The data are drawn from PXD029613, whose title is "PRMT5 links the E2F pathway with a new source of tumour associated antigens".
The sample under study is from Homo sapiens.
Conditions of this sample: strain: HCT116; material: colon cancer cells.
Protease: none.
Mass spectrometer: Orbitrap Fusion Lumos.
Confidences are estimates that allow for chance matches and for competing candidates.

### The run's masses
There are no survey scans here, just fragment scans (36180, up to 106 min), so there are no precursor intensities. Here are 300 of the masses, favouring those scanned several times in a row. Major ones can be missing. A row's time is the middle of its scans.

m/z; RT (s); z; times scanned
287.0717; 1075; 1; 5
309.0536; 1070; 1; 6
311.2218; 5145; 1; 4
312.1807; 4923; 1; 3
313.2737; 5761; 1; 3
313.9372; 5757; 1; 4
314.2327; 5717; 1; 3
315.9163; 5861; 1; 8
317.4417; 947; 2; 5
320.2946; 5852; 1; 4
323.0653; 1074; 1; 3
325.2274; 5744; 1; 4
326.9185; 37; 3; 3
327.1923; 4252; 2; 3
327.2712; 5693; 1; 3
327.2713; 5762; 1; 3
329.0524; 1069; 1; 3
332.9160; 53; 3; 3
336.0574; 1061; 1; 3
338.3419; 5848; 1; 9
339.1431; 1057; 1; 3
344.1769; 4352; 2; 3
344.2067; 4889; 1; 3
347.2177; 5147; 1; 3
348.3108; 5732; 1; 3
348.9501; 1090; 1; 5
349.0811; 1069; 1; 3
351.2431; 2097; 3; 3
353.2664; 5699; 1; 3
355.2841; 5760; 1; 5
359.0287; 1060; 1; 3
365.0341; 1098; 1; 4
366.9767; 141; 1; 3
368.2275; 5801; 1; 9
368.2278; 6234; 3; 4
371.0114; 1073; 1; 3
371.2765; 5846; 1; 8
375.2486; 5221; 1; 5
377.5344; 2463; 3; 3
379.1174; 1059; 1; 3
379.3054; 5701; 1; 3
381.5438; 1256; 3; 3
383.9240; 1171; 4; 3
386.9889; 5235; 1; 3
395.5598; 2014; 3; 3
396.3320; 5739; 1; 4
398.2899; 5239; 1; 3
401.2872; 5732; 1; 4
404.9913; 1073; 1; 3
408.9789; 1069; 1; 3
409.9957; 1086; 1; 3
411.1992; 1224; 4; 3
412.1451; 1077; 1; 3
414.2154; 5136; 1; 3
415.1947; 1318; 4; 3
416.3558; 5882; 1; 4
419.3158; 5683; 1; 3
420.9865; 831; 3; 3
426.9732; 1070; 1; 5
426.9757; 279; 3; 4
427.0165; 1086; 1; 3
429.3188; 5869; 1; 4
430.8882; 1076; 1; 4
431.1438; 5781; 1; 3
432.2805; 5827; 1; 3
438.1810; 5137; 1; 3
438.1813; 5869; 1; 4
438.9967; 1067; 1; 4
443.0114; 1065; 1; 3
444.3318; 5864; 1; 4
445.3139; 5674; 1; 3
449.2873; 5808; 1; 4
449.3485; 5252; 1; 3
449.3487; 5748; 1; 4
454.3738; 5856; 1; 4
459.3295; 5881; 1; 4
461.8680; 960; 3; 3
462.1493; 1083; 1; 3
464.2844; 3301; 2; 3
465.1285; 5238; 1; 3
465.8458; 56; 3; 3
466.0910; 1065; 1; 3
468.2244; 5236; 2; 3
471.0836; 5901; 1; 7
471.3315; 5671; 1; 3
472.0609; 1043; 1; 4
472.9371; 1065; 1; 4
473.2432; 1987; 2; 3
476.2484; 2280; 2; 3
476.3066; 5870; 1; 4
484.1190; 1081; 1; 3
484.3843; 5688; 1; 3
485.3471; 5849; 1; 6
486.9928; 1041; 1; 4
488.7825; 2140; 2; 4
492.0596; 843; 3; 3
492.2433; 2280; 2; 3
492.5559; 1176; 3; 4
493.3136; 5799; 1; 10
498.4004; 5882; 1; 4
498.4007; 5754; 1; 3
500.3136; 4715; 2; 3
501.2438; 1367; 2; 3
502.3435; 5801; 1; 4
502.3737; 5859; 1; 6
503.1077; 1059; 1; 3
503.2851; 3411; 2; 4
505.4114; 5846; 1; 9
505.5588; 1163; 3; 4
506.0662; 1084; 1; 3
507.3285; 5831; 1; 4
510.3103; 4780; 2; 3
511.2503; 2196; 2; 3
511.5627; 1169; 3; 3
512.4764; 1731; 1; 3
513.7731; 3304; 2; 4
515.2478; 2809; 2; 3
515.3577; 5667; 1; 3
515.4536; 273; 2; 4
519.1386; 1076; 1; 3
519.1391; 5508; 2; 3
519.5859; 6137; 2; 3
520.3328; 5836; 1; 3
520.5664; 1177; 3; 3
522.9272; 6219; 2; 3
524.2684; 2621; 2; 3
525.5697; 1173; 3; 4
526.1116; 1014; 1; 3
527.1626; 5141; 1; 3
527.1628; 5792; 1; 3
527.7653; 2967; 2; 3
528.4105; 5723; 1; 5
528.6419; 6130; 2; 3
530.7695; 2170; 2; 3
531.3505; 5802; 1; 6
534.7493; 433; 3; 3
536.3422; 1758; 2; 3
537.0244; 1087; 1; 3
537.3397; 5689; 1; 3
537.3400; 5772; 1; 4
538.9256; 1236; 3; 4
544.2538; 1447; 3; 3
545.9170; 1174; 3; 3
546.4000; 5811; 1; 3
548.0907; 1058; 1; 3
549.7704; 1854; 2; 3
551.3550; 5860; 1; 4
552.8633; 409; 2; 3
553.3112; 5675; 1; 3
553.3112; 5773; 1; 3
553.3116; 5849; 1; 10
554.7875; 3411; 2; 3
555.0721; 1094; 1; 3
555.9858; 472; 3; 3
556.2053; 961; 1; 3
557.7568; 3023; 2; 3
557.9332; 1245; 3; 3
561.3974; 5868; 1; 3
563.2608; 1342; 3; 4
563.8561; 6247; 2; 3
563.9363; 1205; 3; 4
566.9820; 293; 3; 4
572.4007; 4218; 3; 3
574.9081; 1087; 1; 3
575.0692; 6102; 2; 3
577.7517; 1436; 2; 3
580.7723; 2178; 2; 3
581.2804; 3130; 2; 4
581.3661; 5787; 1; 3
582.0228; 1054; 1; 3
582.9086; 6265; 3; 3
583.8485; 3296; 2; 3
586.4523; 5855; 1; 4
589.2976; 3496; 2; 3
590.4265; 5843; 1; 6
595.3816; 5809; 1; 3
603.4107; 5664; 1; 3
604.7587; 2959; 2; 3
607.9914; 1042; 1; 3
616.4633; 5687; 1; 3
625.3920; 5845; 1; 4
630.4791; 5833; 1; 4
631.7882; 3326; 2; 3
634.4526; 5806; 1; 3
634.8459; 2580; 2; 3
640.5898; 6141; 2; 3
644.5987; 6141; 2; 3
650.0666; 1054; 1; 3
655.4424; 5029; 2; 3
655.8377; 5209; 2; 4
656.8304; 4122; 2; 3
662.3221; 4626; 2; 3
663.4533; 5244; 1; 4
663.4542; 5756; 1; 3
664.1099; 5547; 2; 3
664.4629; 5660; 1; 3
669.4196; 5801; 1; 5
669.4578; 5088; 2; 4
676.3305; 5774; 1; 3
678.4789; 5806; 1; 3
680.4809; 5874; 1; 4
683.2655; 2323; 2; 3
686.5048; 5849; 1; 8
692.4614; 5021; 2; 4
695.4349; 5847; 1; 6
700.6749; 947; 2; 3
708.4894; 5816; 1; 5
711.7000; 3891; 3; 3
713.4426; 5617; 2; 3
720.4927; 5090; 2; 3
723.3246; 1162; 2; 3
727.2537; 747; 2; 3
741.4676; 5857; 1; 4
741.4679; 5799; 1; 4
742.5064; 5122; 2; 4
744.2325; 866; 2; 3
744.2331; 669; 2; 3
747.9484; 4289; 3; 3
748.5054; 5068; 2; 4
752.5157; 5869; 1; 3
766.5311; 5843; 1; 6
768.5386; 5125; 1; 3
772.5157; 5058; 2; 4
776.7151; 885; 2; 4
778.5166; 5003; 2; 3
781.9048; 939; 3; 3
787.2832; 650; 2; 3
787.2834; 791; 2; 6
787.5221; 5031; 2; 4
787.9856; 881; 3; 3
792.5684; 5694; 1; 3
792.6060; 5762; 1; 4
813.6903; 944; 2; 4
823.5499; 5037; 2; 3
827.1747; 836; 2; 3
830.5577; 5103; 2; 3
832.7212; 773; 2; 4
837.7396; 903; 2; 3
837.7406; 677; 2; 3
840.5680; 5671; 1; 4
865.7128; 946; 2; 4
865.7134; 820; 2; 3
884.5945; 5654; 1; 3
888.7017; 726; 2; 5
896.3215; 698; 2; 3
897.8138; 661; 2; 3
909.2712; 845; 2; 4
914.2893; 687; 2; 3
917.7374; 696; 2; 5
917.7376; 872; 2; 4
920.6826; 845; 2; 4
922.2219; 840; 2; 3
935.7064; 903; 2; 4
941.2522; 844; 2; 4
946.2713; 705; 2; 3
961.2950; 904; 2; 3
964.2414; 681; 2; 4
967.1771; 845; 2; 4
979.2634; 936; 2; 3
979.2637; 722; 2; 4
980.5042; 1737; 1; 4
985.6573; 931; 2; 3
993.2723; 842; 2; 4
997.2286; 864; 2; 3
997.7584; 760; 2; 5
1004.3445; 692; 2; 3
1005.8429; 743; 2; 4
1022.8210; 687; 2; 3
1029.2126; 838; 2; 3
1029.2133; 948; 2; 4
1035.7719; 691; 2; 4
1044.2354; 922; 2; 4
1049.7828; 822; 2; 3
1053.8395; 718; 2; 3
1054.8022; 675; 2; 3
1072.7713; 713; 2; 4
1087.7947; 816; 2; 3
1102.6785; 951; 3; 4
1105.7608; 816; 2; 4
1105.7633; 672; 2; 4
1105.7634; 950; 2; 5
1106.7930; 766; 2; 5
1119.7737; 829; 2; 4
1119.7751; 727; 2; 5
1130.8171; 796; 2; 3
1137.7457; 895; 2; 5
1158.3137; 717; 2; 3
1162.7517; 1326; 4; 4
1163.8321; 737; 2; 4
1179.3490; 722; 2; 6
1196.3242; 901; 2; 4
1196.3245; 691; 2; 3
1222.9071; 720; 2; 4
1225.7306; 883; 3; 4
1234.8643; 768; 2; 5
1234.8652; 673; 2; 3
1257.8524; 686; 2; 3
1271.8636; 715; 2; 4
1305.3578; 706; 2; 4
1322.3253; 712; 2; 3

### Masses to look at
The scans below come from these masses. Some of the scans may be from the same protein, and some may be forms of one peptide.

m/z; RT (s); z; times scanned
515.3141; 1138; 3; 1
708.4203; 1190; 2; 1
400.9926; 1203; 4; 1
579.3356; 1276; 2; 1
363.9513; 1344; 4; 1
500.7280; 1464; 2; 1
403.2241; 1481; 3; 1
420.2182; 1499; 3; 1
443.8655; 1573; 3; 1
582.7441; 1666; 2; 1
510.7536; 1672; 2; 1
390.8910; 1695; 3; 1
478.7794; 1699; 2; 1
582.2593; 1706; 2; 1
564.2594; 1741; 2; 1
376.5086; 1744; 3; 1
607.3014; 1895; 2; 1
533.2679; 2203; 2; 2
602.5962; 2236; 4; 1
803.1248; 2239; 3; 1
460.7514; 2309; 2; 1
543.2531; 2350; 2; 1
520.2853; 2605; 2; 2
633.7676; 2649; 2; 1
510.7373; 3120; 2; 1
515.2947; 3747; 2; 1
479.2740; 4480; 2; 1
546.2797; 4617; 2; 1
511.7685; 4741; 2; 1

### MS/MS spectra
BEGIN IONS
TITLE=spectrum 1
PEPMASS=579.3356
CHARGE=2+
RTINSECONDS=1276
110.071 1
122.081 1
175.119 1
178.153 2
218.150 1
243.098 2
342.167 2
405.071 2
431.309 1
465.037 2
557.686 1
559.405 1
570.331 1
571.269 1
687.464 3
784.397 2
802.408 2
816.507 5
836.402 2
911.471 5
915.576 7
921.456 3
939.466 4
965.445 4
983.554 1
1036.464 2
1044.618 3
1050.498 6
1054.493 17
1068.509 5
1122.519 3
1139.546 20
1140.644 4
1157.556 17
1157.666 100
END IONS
What each peak is:
175.119 → y1 +R
431.309 → y3 +KK
559.405 → y4 +K
687.464 → y5 +Q
816.507 → y6 +E
915.576 → y7 +V
1044.618 → y8 +E
243.098 → b2 +[Acetyl]-AE
342.167 → b3 +V
983.554 → b8
570.331 → p-H2O++
1157.666 → p
Leading candidate: [Acetyl]-AEVEQKKKR [0.90]
Source protein: Small ribosomal subunit protein uS19 (RPS15, P62841)

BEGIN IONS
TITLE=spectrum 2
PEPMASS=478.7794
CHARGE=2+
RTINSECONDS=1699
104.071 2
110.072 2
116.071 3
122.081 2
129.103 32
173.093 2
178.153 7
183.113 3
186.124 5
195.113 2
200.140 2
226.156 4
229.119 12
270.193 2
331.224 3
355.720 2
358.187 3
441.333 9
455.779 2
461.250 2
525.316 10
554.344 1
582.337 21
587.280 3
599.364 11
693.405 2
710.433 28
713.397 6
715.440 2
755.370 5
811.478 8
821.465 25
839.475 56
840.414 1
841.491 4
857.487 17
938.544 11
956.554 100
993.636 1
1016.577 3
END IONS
What each peak is:
270.193 → b2 +RL
525.316 → b5 +GPT
582.337 → b6 +G
710.433 → b7 +K
355.720 → b7++
839.475 → b8 +E
229.119 → y2-H2O
693.405 → b7-NH3
821.465 → b8-H2O
554.344 → a6
811.478 → a8
956.554 → p
Leading candidate: RLGPTGKEV [0.99]
Source protein: Ankyrin repeat domain-containing protein 54 (ANKRD54, Q6NXT1)

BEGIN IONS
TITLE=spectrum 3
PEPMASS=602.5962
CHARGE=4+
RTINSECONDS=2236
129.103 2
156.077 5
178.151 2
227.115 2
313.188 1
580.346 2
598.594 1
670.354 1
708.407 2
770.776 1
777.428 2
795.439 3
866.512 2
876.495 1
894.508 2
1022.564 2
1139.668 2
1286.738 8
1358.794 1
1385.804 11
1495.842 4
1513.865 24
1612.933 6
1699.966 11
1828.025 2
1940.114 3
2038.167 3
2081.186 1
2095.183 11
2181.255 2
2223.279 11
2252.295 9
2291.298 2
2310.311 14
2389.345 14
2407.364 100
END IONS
What each peak is:
156.077 → y1 +H
227.115 → y2 +A
670.354 → y7
1139.668 → y11
1286.738 → y12 +F
1385.804 → y13 +V
1513.865 → y14 +Q
1612.933 → y15 +V
1699.966 → y16 +S
1828.025 → y17 +Q
2038.167 → y19 +PL
2095.183 → y20 +G
2223.279 → y21 +K
2310.311 → y22 +S
770.776 → y22+++
313.188 → b3 +PSK
580.346 → b6 +GPL
708.407 → b7 +Q
795.439 → b8 +S
894.508 → b9 +V
1022.564 → b10 +Q
2181.255 → b21
2252.295 → b22 +A
1495.842 → y14-H2O
777.428 → b8-H2O
876.495 → b9-H2O
866.512 → a9
2407.364 → p
Leading candidate: PSKGPLQSVQVFGRKKTATAVAH [0.99]
Source protein: Small ribosomal subunit protein uS9 (RPS16, P62249)

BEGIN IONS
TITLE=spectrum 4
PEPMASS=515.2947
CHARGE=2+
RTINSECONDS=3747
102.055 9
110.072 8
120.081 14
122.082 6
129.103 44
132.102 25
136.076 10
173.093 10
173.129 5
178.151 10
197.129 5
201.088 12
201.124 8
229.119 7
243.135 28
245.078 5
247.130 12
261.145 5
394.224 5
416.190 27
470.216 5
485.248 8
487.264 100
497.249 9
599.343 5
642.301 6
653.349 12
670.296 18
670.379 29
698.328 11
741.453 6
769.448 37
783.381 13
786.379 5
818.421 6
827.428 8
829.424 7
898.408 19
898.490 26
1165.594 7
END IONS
What each peak is:
132.102 → y1 +L
261.145 → y2 +E
599.343 → b5
670.379 → b6 +A
769.448 → b7 +V
898.490 → b8 +E
243.135 → y2-H2O
653.349 → b6-NH3
741.453 → a7
102.055 → imm. E
Leading candidate: KILDEAVEL [0.90]
Source protein: Son of sevenless homolog 2 (SOS2, Q07890)

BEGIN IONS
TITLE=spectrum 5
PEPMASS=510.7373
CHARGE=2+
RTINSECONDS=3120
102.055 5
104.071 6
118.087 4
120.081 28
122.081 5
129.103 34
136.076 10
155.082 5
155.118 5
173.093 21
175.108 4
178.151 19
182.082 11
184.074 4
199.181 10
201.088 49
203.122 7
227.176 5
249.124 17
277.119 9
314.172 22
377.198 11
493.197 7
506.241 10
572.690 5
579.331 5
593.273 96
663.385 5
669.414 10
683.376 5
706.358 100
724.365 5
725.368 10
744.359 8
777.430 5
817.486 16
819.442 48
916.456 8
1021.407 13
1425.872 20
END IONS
What each peak is:
182.082 → y1 +Y
744.359 → y6
277.119 → b2 +FE
493.197 → b4 +ES
249.124 → a2
102.055 → imm. E
120.081 → imm. F
136.076 → imm. Y
Leading candidate: FEESFKAY [0.75]; or other [0.25]
Source protein: Pre-mRNA-splicing factor SYF1 (XAB2, Q9HCS7), if the peptide is right

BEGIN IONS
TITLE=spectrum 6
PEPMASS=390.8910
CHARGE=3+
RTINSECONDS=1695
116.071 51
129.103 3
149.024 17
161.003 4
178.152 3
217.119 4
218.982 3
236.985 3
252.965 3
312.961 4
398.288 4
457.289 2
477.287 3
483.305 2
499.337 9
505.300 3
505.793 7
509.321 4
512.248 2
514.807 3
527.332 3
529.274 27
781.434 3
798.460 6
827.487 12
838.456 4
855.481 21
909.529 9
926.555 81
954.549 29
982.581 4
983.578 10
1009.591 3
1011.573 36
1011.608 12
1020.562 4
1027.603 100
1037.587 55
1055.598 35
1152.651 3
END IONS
What each peak is:
116.071 → y1 +P
217.119 → y2 +T
529.274 → b4
798.460 → b6 +LR
855.481 → b7 +G
954.549 → b8 +V
1055.598 → b9 +T
512.248 → b4-NH3
781.434 → b6-NH3
838.456 → b7-NH3
1037.587 → b9-H2O
827.487 → a7
926.555 → a8
1027.603 → a9
Leading candidate: REKDLRGVTP [0.99]
Source protein: Liprin-alpha-3 (PPFIA3, O75145)

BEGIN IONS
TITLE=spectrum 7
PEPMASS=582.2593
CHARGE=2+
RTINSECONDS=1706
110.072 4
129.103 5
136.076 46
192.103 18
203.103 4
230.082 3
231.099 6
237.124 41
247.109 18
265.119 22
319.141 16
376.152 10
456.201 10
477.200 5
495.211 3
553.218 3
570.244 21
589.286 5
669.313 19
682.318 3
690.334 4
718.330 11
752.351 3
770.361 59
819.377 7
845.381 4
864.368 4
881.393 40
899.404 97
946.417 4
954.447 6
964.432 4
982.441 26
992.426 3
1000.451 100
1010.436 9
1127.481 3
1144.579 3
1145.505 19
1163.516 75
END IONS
What each peak is:
319.141 → y2 +HY
456.201 → y3 +H
570.244 → y4 +N
669.313 → y5 +V
770.361 → y6 +T
899.404 → y7 +E
1000.451 → y8 +T
265.119 → b2 +YT
495.211 → b4 +ET
845.381 → b7 +VNH
982.441 → b8 +H
553.218 → y4-NH3
752.351 → y6-H2O
881.393 → y7-H2O
247.109 → b2-H2O
376.152 → b3-H2O
477.200 → b4-H2O
964.432 → b8-H2O
237.124 → a2
954.447 → a8
1163.516 → p
203.103 → internal TE-CO
231.099 → internal TE
110.072 → imm. H
136.076 → imm. Y
Leading candidate: YTETVNHHY [0.99]
Source protein: General transcription factor 3C polypeptide 2 (GTF3C2, Q8WUA4)

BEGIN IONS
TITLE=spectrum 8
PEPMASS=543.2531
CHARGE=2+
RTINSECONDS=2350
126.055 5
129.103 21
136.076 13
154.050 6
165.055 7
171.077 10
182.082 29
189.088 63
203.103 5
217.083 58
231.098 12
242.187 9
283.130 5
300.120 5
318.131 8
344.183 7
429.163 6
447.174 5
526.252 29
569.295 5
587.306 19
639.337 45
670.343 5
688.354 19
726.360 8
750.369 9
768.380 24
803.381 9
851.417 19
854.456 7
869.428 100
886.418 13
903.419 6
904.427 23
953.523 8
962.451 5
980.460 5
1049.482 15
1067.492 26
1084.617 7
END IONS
What each peak is:
182.082 → y1 +Y
283.130 → y2 +T
526.252 → y4 +KD
639.337 → y5 +L
768.380 → y6 +E
869.428 → y7 +T
217.083 → b2 +SE
318.131 → b3 +T
447.174 → b4 +E
688.354 → b6 +LK
803.381 → b7 +D
904.427 → b8 +T
750.369 → y6-H2O
851.417 → y7-H2O
980.460 → y8-H2O
300.120 → b3-H2O
429.163 → b4-H2O
670.343 → b6-H2O
886.418 → b8-H2O
189.088 → a2
203.103 → internal ET-CO
231.098 → internal ET
242.187 → internal LK
344.183 → internal TEL
136.076 → imm. Y
Leading candidate: SETELKDTY [0.99]
Source protein: 26S proteasome non-ATPase regulatory subunit 2 (PSMD2, Q13200)

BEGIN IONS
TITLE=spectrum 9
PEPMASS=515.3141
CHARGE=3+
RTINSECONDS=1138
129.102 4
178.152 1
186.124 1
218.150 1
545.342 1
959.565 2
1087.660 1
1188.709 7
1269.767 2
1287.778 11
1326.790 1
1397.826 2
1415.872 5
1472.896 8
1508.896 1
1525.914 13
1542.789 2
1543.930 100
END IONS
What each peak is:
218.150 → y2 +AK
545.342 → y5 +AQK
959.565 → y9
1087.660 → y10 +K
1188.709 → y11 +T
1287.778 → y12 +V
1415.872 → y13 +K
1472.896 → y14 +G
1326.790 → b13
1397.826 → b14 +A
129.102 → y1-H2O
1269.767 → y12-H2O
1543.930 → p
Leading candidate: AGKVTKSAQKAQKAK [0.99]
Source protein: Elongation factor 1-alpha 1 (EEF1A1, P68104) (or a close relative)

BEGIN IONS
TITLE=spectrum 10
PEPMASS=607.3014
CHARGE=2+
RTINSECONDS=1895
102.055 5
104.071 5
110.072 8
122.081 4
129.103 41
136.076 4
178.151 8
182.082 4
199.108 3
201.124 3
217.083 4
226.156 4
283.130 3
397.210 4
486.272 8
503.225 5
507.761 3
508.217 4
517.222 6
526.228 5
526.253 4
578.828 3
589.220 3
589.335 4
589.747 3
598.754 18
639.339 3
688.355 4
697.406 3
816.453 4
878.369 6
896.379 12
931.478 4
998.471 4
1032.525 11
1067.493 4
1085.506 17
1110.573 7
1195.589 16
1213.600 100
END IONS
Against scan 8, the neutral mass is about 128.10 Da heavier. Shared peaks include scan 8's y1, y2, y4 and y5. Moved by the same mass: scan 8's b6 to 816.453 (b7 here), b7 to 931.478 (b8 here), b8 to 1032.525 (b9 here).
What each peak is:
182.082 → y1 +Y
283.130 → y2 +T
526.253 → y4 +KD
639.339 → y5 +L
998.471 → y8 +ETE
1085.506 → y9 +S
688.355 → b6
816.453 → b7 +K
931.478 → b8 +D
1032.525 → b9 +T
1067.493 → y9-H2O
199.108 → b2-NH3
507.761 → b9-H2O++
1213.600 → p
102.055 → imm. E
136.076 → imm. Y
Leading candidate: KSETELKDTY [0.99]
Source protein: 26S proteasome non-ATPase regulatory subunit 2 (PSMD2, Q13200)

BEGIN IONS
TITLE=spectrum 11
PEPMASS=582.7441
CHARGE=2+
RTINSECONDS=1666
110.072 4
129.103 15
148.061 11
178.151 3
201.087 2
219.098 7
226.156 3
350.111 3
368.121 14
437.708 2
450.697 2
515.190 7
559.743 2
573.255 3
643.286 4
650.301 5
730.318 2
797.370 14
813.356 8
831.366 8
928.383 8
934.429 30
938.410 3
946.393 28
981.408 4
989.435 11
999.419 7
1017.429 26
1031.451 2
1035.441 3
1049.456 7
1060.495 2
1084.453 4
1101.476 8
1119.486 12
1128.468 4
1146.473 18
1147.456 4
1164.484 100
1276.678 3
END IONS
What each peak is:
148.061 → y1 +E
219.098 → y2 +A
650.301 → y6
797.370 → y7 +F
934.429 → y8 +H
1049.456 → y9 +D
368.121 → b3 +DDH
515.190 → b4 +F
643.286 → b5 +K
730.318 → b6 +S
831.366 → b7 +T
946.393 → b8 +D
1017.429 → b9 +A
201.087 → y2-H2O
1031.451 → y9-H2O
350.111 → b3-H2O
813.356 → b7-H2O
928.383 → b8-H2O
999.419 → b9-H2O
989.435 → a9
1164.484 → p
110.072 → imm. H
Leading candidate: DDHFKSTDAE [0.99]
Source protein: Replication protein A 32 kDa subunit (RPA2, P15927)

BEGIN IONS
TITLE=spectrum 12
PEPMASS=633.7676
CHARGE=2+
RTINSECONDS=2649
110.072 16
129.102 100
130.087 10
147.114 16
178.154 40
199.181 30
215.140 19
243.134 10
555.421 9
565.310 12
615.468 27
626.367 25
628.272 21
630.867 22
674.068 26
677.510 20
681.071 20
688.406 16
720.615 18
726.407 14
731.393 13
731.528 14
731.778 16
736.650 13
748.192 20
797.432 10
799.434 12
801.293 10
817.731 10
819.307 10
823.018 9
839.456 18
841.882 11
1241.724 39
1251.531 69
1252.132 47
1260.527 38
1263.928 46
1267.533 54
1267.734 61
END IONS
What each peak is: nothing assigned
Leading candidate: unknown

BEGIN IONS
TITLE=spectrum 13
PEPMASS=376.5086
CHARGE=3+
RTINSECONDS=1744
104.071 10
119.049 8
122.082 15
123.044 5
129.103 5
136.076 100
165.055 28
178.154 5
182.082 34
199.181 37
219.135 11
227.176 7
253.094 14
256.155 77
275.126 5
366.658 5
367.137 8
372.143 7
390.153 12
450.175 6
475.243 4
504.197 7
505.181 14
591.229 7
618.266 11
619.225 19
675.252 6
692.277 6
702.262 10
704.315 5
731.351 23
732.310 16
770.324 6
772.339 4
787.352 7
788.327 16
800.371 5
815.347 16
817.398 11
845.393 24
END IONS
What each peak is:
182.082 → y1 +Y
227.176 → b2 +II
731.351 → b6
845.393 → b7 +N
199.181 → a2
817.398 → a7
367.137 → internal HDN
390.153 → internal DHH
504.197 → internal HHDN
505.181 → internal DHHD
136.076 → imm. Y
Leading candidate: IIDHHDNTY [0.98]
Source protein: Filamin-A (FLNA, P21333)

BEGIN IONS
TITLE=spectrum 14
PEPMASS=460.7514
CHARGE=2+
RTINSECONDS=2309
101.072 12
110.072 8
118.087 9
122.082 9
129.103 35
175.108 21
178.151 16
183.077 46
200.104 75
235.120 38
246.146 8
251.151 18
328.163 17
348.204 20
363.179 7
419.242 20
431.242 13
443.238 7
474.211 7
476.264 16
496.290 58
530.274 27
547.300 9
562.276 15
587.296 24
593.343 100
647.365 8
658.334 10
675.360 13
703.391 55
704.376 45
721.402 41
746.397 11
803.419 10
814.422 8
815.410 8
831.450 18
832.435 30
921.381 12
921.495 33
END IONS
What each peak is:
118.087 → y1 +V
175.108 → y2 +G
246.146 → y3 +A
496.290 → y5 +HI
593.343 → y6 +P
721.402 → y7 +Q
200.104 → b2 +AQ
328.163 → b3 +Q
562.276 → b5 +PH
675.360 → b6 +I
746.397 → b7 +A
803.419 → b8 +G
704.376 → y7-NH3
832.435 → y8-NH3
183.077 → b2-NH3
658.334 → b6-NH3
647.365 → a6
235.120 → internal PH
251.151 → internal HI
348.204 → internal PHI
363.179 → internal QPH
419.242 → internal PHIA
476.264 → internal QPHI
101.072 → imm. Q
110.072 → imm. H
Leading candidate: AQQPHIAGV [0.99]
Source protein: Pumilio homolog 2 (PUM2, Q8TB72)

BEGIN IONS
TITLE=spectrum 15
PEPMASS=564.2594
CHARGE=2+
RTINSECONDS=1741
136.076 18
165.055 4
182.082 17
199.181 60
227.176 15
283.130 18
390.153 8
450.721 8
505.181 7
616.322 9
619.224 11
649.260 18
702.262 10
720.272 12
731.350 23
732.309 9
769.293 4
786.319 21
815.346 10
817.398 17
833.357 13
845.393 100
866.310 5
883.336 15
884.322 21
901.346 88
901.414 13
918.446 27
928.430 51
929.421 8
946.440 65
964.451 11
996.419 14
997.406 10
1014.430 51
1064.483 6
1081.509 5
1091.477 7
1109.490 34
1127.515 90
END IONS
Same neutral mass as scan 13, in a different charge state and at about the same time. Recurring here: scan 13's b2, b6, b7 and y1.
What each peak is:
182.082 → y1 +Y
283.130 → y2 +T
649.260 → y5 +HDN
786.319 → y6 +H
901.346 → y7 +D
1014.430 → y8 +I
227.176 → b2 +II
616.322 → b5 +DHH
731.350 → b6 +D
845.393 → b7 +N
946.440 → b8 +T
769.293 → y6-NH3
883.336 → y7-H2O
884.322 → y7-NH3
996.419 → y8-H2O
997.406 → y8-NH3
928.430 → b8-H2O
929.421 → b8-NH3
199.181 → a2
817.398 → a7
918.446 → a8
1127.515 → p
390.153 → internal DHH
505.181 → internal DHHD
136.076 → imm. Y
Leading candidate: IIDHHDNTY [0.99]
Source protein: Filamin-A (FLNA, P21333)

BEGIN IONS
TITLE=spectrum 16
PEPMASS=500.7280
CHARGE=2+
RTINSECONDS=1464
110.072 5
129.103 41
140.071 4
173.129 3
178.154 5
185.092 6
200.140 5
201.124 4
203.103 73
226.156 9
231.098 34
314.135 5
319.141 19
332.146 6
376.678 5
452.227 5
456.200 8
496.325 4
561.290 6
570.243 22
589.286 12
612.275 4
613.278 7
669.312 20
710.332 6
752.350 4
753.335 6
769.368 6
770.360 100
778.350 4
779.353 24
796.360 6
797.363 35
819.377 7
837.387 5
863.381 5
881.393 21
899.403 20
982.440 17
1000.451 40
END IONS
Against scan 7, this peptide measures about 163.06 Da lighter. Recurring here: that scan's y2, y3, y4, y5, y6 and y7. Moved by the same mass: scan 7's b4 to 332.146 (b3 here), b8 to 819.377 (b7 here).
What each peak is:
319.141 → y2 +HY
456.200 → y3 +H
570.243 → y4 +N
669.312 → y5 +V
770.360 → y6 +T
899.403 → y7 +E
231.098 → b2 +TE
332.146 → b3 +T
819.377 → b7
752.350 → y6-H2O
753.335 → y6-NH3
376.678 → y6-H2O++
881.393 → y7-H2O
314.135 → b3-H2O
203.103 → a2
1000.451 → p
173.129 → internal TV-CO
201.124 → internal TV
452.227 → internal TVNH
110.072 → imm. H
Leading candidate: TETVNHHY [0.99]
Source protein: General transcription factor 3C polypeptide 2 (GTF3C2, Q8WUA4)

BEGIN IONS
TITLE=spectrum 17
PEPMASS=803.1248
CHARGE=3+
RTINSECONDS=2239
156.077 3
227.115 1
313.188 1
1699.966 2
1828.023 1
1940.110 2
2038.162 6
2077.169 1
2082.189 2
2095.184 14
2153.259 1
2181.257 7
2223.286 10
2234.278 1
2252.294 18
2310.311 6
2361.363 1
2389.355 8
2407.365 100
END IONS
Same neutral mass as scan 3, at another charge and at about the same time. Recurring here: scan 3's y1, y2, y16, y17, y19, y20, y21 and y22.
What each peak is:
156.077 → y1 +H
227.115 → y2 +A
1699.966 → y16
1828.023 → y17 +Q
2038.162 → y19 +PL
2095.184 → y20 +G
2223.286 → y21 +K
2310.311 → y22 +S
313.188 → b3 +PSK
2082.189 → b20
2181.257 → b21 +V
2252.294 → b22 +A
2077.169 → y20-H2O
2234.278 → b22-H2O
2153.259 → a21
2407.365 → p
Leading candidate: PSKGPLQSVQVFGRKKTATAVAH [0.90]
Source protein: Small ribosomal subunit protein uS9 (RPS16, P62249)

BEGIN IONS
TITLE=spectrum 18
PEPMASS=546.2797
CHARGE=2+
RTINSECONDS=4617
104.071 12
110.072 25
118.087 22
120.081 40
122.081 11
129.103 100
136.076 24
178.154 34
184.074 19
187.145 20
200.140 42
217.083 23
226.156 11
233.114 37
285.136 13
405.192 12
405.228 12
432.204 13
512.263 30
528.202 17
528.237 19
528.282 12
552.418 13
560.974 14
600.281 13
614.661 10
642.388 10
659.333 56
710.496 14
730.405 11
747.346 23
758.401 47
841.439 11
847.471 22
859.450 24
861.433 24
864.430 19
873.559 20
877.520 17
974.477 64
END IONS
What each peak is:
118.087 → y1 +V
233.114 → y2 +D
864.430 → y7
512.263 → b4
659.333 → b5 +F
758.401 → b6 +V
859.450 → b7 +T
974.477 → b8 +D
841.439 → b7-H2O
200.140 → a2
730.405 → a6
217.083 → internal TD
285.136 → internal FH
432.204 → internal FHF
110.072 → imm. H
120.081 → imm. F
Leading candidate: NLFHFVTDV [0.99]
Source protein: Protein unc-13 homolog A (UNC13A, Q9UPW8)

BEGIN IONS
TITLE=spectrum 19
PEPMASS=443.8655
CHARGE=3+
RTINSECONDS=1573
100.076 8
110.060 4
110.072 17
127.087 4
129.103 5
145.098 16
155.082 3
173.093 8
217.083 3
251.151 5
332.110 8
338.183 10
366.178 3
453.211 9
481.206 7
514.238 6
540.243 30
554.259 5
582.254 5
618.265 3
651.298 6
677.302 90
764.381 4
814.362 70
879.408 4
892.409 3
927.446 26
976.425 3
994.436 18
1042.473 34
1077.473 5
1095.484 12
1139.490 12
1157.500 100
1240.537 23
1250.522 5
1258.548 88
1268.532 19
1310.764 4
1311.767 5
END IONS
What each peak is:
338.183 → y2 +RY
453.211 → y3 +D
540.243 → y4 +S
677.302 → y5 +H
814.362 → y6 +H
927.446 → y7 +L
1042.473 → y8 +D
1157.500 → y9 +D
1258.548 → y10 +T
173.093 → b2 +AT
1139.490 → y9-H2O
1240.537 → y10-H2O
155.082 → b2-H2O
145.098 → a2
217.083 → internal TD
251.151 → internal LH
332.110 → internal TDD
366.178 → internal DLH
481.206 → internal DDLH
110.072 → imm. H
Leading candidate: ATDDLHHSDRY [0.99]
Source protein: E3 ubiquitin-protein ligase RNF220 (RNF220, Q5VTB9)

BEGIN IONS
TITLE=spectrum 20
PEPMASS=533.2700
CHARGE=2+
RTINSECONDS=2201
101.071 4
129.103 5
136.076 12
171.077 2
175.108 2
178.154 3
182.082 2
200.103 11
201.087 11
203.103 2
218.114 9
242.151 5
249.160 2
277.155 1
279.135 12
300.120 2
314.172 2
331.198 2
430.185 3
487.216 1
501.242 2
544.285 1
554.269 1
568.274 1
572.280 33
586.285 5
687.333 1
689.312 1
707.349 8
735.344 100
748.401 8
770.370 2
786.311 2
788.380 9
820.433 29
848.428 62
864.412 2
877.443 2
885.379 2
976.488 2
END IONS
What each peak is:
218.114 → y2 +QA
331.198 → y3 +I
501.242 → b4
572.280 → b5 +A
735.344 → b6 +Y
848.428 → b7 +I
976.488 → b8 +Q
200.103 → y2-H2O
201.087 → y2-NH3
314.172 → y3-NH3
554.269 → b5-H2O
544.285 → a5
707.349 → a6
820.433 → a7
242.151 → internal IQ
249.160 → internal YI-CO
277.155 → internal YI
101.071 → imm. Q
136.076 → imm. Y
Leading candidate: RENTAYIQA [0.95]
Source protein: Probable ATP-dependent RNA helicase DHX40 (DHX40, Q8IX18)

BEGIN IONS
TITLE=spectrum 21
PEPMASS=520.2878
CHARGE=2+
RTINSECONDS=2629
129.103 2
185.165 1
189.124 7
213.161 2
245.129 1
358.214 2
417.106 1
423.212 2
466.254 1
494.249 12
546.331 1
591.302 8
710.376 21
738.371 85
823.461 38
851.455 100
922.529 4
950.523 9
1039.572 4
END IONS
What each peak is:
189.124 → y2 +VA
546.331 → y5 +PFL
423.212 → b3 +REH
494.249 → b4 +A
591.302 → b5 +P
738.371 → b6 +F
851.455 → b7 +L
950.523 → b8 +V
466.254 → a4
710.376 → a6
823.461 → a7
922.529 → a8
1039.572 → p
185.165 → internal LV-CO
213.161 → internal LV
245.129 → internal PF
358.214 → internal PFL
Leading candidate: REHAPFLVA [0.99]
Source protein: Patatin-like phospholipase domain-containing protein 2 (PNPLA2, Q96AD5)

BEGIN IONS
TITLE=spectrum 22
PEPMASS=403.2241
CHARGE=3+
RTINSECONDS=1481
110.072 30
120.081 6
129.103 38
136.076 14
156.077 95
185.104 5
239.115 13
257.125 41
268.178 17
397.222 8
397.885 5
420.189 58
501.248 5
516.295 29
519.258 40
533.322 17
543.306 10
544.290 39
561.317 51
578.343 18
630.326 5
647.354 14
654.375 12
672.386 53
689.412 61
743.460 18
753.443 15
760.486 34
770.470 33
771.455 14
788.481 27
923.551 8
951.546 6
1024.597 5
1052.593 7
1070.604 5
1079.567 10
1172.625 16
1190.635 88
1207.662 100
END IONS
What each peak is:
156.077 → y1 +H
257.125 → y2 +T
420.189 → y3 +Y
519.258 → y4 +V
647.354 → y5 +K
1079.567 → y8 +RFE
561.317 → b4
689.412 → b5 +K
788.481 → b6 +V
951.546 → b7 +Y
1052.593 → b8 +T
239.115 → y2-H2O
501.248 → y4-H2O
630.326 → y5-NH3
268.178 → b2-NH3
543.306 → b4-H2O
544.290 → b4-NH3
672.386 → b5-NH3
770.470 → b6-H2O
771.455 → b6-NH3
533.322 → a4
760.486 → a6
923.551 → a7
1024.597 → a8
397.222 → p-H2O+++
1207.662 → p
110.072 → imm. H
120.081 → imm. F
136.076 → imm. Y
Leading candidate: KRFEKVYTH [0.99]
Source protein: KIF-binding protein (KIFBP, Q96EK5)

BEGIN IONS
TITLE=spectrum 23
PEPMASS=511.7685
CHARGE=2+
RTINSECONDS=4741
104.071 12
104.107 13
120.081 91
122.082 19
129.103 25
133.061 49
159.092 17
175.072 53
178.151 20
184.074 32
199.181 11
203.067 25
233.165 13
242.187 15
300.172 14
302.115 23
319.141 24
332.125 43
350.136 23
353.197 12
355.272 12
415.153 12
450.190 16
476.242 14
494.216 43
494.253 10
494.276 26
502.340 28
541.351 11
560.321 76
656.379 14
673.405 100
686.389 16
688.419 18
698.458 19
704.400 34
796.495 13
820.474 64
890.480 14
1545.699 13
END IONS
What each peak is:
133.061 → y1 +N
319.141 → y2 +W
560.321 → y4 +KI
673.405 → y5 +L
820.474 → y6 +F
203.067 → b2 +DS
350.136 → b3 +F
704.400 → b6 +LKI
890.480 → b7 +W
302.115 → y2-NH3
656.379 → y5-NH3
332.125 → b3-H2O
686.389 → b6-H2O
175.072 → a2
242.187 → internal LK
300.172 → internal IW
355.272 → internal LKI
502.340 → internal FLKI
541.351 → internal LKIW
120.081 → imm. F
159.092 → imm. W
Leading candidate: DSFLKIWN [0.99]
Source protein: Guanine nucleotide-binding protein G(I)/G(S)/G(T) subunit beta-2 (GNB2, P62879) (or a close relative)

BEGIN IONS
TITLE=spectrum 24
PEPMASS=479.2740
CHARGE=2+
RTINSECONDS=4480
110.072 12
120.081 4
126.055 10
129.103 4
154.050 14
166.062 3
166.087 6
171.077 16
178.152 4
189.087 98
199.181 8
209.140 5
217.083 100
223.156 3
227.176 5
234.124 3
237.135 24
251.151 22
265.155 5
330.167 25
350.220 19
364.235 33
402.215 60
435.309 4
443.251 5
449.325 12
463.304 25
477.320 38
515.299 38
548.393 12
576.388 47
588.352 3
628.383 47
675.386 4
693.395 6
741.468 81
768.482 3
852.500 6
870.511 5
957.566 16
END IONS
What each peak is:
166.087 → y1 +F
265.155 → y2 +V
402.215 → y3 +H
515.299 → y4 +I
628.383 → y5 +L
741.468 → y6 +L
870.511 → y7 +E
217.083 → b2 +SE
330.167 → b3 +L
443.251 → b4 +L
693.395 → b6 +IH
852.500 → y7-H2O
675.386 → b6-H2O
189.087 → a2
199.181 → internal LL-CO
209.140 → internal HV-CO
223.156 → internal IH-CO
227.176 → internal LL
237.135 → internal HV
251.151 → internal IH
350.220 → internal IHV
364.235 → internal LIH
463.304 → internal LIHV
477.320 → internal LLIH
110.072 → imm. H
120.081 → imm. F
Leading candidate: SELLIHVF [0.85]; or SELILHFV [0.15]
The fragments do not clearly separate these candidates.
Source protein: Protein kinase C iota type (PRKCI, P41743)

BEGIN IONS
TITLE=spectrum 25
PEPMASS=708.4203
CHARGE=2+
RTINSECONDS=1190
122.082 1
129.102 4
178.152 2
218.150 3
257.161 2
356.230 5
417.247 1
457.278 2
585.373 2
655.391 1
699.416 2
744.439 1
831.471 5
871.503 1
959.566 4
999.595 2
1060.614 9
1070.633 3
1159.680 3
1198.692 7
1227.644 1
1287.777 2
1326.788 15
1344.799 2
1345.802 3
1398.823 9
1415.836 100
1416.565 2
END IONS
Compared with scan 9, this peptide measures about 128.09 Da lighter. Recurring here: that scan's b13. Shifted by that mass: scan 9's y5 to 417.247 (y4 here), y9 to 831.471 (y8 here), y10 to 959.566 (y9 here), y11 to 1060.614 (y10 here), y12 to 1159.680 (y11 here).
What each peak is:
218.150 → y2 +KA
417.247 → y4 +AQ
744.439 → y7 +AQK
831.471 → y8 +S
959.566 → y9 +K
1060.614 → y10 +T
1159.680 → y11 +V
1287.777 → y12 +K
1344.799 → y13 +G
257.161 → b3 +AGK
356.230 → b4 +V
457.278 → b5 +T
585.373 → b6 +K
871.503 → b9 +SAQ
999.595 → b10 +K
1070.633 → b11 +A
1198.692 → b12 +Q
1326.788 → b13 +K
655.391 → b13-NH3++
699.416 → p-H2O++
1415.836 → p
1345.802 → y13 13C
Leading candidate: AGKVTKSAQKAQKA [0.99]
Source protein: Elongation factor 1-alpha 1 (EEF1A1, P68104) (or a close relative)

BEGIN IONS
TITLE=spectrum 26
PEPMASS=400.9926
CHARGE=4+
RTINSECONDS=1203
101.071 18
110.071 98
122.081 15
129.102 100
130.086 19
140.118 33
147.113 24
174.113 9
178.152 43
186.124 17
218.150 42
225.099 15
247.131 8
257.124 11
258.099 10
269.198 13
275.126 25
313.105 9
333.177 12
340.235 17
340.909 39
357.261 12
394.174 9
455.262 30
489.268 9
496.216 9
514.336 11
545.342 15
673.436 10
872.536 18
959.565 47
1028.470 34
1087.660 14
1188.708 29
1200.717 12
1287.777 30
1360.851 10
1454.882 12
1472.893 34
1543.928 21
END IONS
Relative to scan 9, the neutral mass is about 57.02 Da heavier. The peaks in common include that scan's y2, y5, y9, y10, y11, y12 and y14.
What each peak is:
147.113 → y1 +K
218.150 → y2 +A
545.342 → y5 +AQK
673.436 → y6 +K
872.536 → y8 +AQ
959.565 → y9 +S
1087.660 → y10 +K
1188.708 → y11 +T
1287.777 → y12 +V
1472.893 → y14 +GK
1543.928 → y15 +A
129.102 → y1-H2O
130.086 → y1-NH3
1454.882 → y14-H2O
101.071 → a2
Leading candidate: GAGKVTKSAQKAQKAK [0.99]
Source protein: Elongation factor 1-alpha 1 (EEF1A1, P68104) (or a close relative)

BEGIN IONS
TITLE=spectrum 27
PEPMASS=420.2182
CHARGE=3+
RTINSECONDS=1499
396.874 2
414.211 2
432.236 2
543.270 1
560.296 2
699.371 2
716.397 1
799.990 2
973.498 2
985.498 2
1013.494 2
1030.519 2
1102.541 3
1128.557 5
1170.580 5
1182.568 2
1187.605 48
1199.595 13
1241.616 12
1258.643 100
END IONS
What each peak is:
432.236 → y3 +WRA
560.296 → y4 +Q
716.397 → y5 +R
973.498 → y7 +QE
1102.541 → y8 +E
414.211 → b3 +REQ
1013.494 → b7
543.270 → y4-NH3
699.371 → y5-NH3
985.498 → a7
1258.643 → p
Leading candidate: REQERQWRA [0.90]
Source protein: Unconventional myosin-XIX (MYO19, Q96H55)

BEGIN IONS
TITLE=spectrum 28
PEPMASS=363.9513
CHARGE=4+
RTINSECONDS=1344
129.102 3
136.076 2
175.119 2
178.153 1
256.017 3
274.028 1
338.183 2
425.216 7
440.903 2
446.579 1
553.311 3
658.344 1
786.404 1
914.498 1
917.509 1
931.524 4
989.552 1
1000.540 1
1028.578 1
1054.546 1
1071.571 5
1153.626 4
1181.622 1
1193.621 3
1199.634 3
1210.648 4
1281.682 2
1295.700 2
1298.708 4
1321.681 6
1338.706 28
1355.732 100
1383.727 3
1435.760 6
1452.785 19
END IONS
What each peak is:
175.119 → y1 +R
338.183 → y2 +Y
425.216 → y3 +S
553.311 → y4 +K
1000.540 → y7 +RYQ
1071.571 → y8 +A
1298.708 → y10 +AR
1355.732 → y11 +G
1028.578 → b9
1054.546 → y8-NH3
1210.648 → y9-NH3
1281.682 → y10-NH3
1338.706 → y11-NH3
1452.785 → p
136.076 → imm. Y
Leading candidate: PGARARYQKSYR [0.99]
Source protein: Small ribosomal subunit protein uS9 (RPS16, P62249)

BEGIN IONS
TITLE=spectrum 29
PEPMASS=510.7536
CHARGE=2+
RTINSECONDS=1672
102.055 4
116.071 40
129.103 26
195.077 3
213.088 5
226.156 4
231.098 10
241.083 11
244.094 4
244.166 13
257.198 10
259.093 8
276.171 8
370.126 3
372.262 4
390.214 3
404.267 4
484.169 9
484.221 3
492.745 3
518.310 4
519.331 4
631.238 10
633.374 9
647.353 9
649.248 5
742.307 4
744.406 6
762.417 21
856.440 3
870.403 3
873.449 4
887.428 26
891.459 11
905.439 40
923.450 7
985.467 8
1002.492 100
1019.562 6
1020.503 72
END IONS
What each peak is:
116.071 → y1 +P
244.166 → y2 +K
372.262 → y3 +K
519.331 → y4 +F
633.374 → y5 +N
762.417 → y6 +E
891.459 → y7 +E
259.093 → b2 +EE
649.248 → b5 +ENF
905.439 → b7 +KK
226.156 → y2-H2O
744.406 → y6-H2O
873.449 → y7-H2O
241.083 → b2-H2O
370.126 → b3-H2O
484.169 → b4-H2O
631.238 → b5-H2O
887.428 → b7-H2O
102.055 → a1
231.098 → a2
1020.503 → p
244.094 → internal EN
257.198 → internal KK
276.171 → internal FK
390.214 → internal NFK
404.267 → internal FKK
518.310 → internal NFKK
Leading candidate: EEENFKKP [0.99]
Source protein: Mortality factor 4-like protein 2 (MORF4L2, Q15014)

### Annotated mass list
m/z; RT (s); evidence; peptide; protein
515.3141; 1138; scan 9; AGKVTKSAQKAQKAK; EEF1A1 (or a close relative)
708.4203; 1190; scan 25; AGKVTKSAQKAQKA; EEF1A1 (or a close relative)
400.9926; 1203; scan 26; GAGKVTKSAQKAQKAK; EEF1A1 (or a close relative)
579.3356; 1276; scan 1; [Acetyl]-AEVEQKKKR; RPS15
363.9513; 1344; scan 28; PGARARYQKSYR; RPS16
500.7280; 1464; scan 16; TETVNHHY; GTF3C2
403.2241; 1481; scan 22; KRFEKVYTH; KIFBP
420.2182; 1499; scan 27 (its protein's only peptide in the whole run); REQERQWRA; MYO19 (rests on one peptide)
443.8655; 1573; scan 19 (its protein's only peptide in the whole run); ATDDLHHSDRY; RNF220 (rests on one peptide)
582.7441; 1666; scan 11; DDHFKSTDAE; RPA2
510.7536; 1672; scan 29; EEENFKKP; MORF4L2
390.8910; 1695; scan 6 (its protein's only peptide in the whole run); REKDLRGVTP; PPFIA3 (rests on one peptide)
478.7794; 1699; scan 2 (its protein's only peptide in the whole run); RLGPTGKEV; ANKRD54 (rests on one peptide)
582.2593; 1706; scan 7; YTETVNHHY; GTF3C2
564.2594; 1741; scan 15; IIDHHDNTY; FLNA
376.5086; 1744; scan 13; IIDHHDNTY; FLNA
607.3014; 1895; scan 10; KSETELKDTY; PSMD2
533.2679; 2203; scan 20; RENTAYIQA; DHX40
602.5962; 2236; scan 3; PSKGPLQSVQVFGRKKTATAVAH; RPS16
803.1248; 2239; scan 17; PSKGPLQSVQVFGRKKTATAVAH; RPS16
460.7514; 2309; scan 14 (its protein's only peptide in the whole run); AQQPHIAGV; PUM2 (rests on one peptide)
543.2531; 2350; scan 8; SETELKDTY; PSMD2
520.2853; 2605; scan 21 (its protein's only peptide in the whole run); REHAPFLVA; PNPLA2 (rests on one peptide)
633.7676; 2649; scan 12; unknown; -
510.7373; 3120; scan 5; FEESFKAY (uncertain); XAB2, if the peptide is right
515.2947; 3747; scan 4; KILDEAVEL; SOS2
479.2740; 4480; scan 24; SELLIHVF; PRKCI
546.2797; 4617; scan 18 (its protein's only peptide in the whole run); NLFHFVTDV; UNC13A (rests on one peptide)
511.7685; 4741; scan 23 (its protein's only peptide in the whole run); DSFLKIWN; GNB2 (or a close relative) (rests on one peptide)

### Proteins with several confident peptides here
- Scans 3, 17 and 28: 2 peptides of Small ribosomal subunit protein uS9 (RPS16, P62249). These scans cover residues 2-24 and 135-146 of its 146 residues.
- Scans 7 and 16: 2 peptides of General transcription factor 3C polypeptide 2 (GTF3C2, Q8WUA4). These scans cover residues 787-795 of its 911 residues.
- Scans 8 and 10: 2 peptides of 26S proteasome non-ATPase regulatory subunit 2 (PSMD2, Q13200). These scans cover residues 545-554 of its 908 residues.
- Scans 9, 25 and 26: 3 peptides of Elongation factor 1-alpha 1 (EEF1A1, P68104). These scans cover residues 447-462 of its 462 residues. Each could also come from a close relative.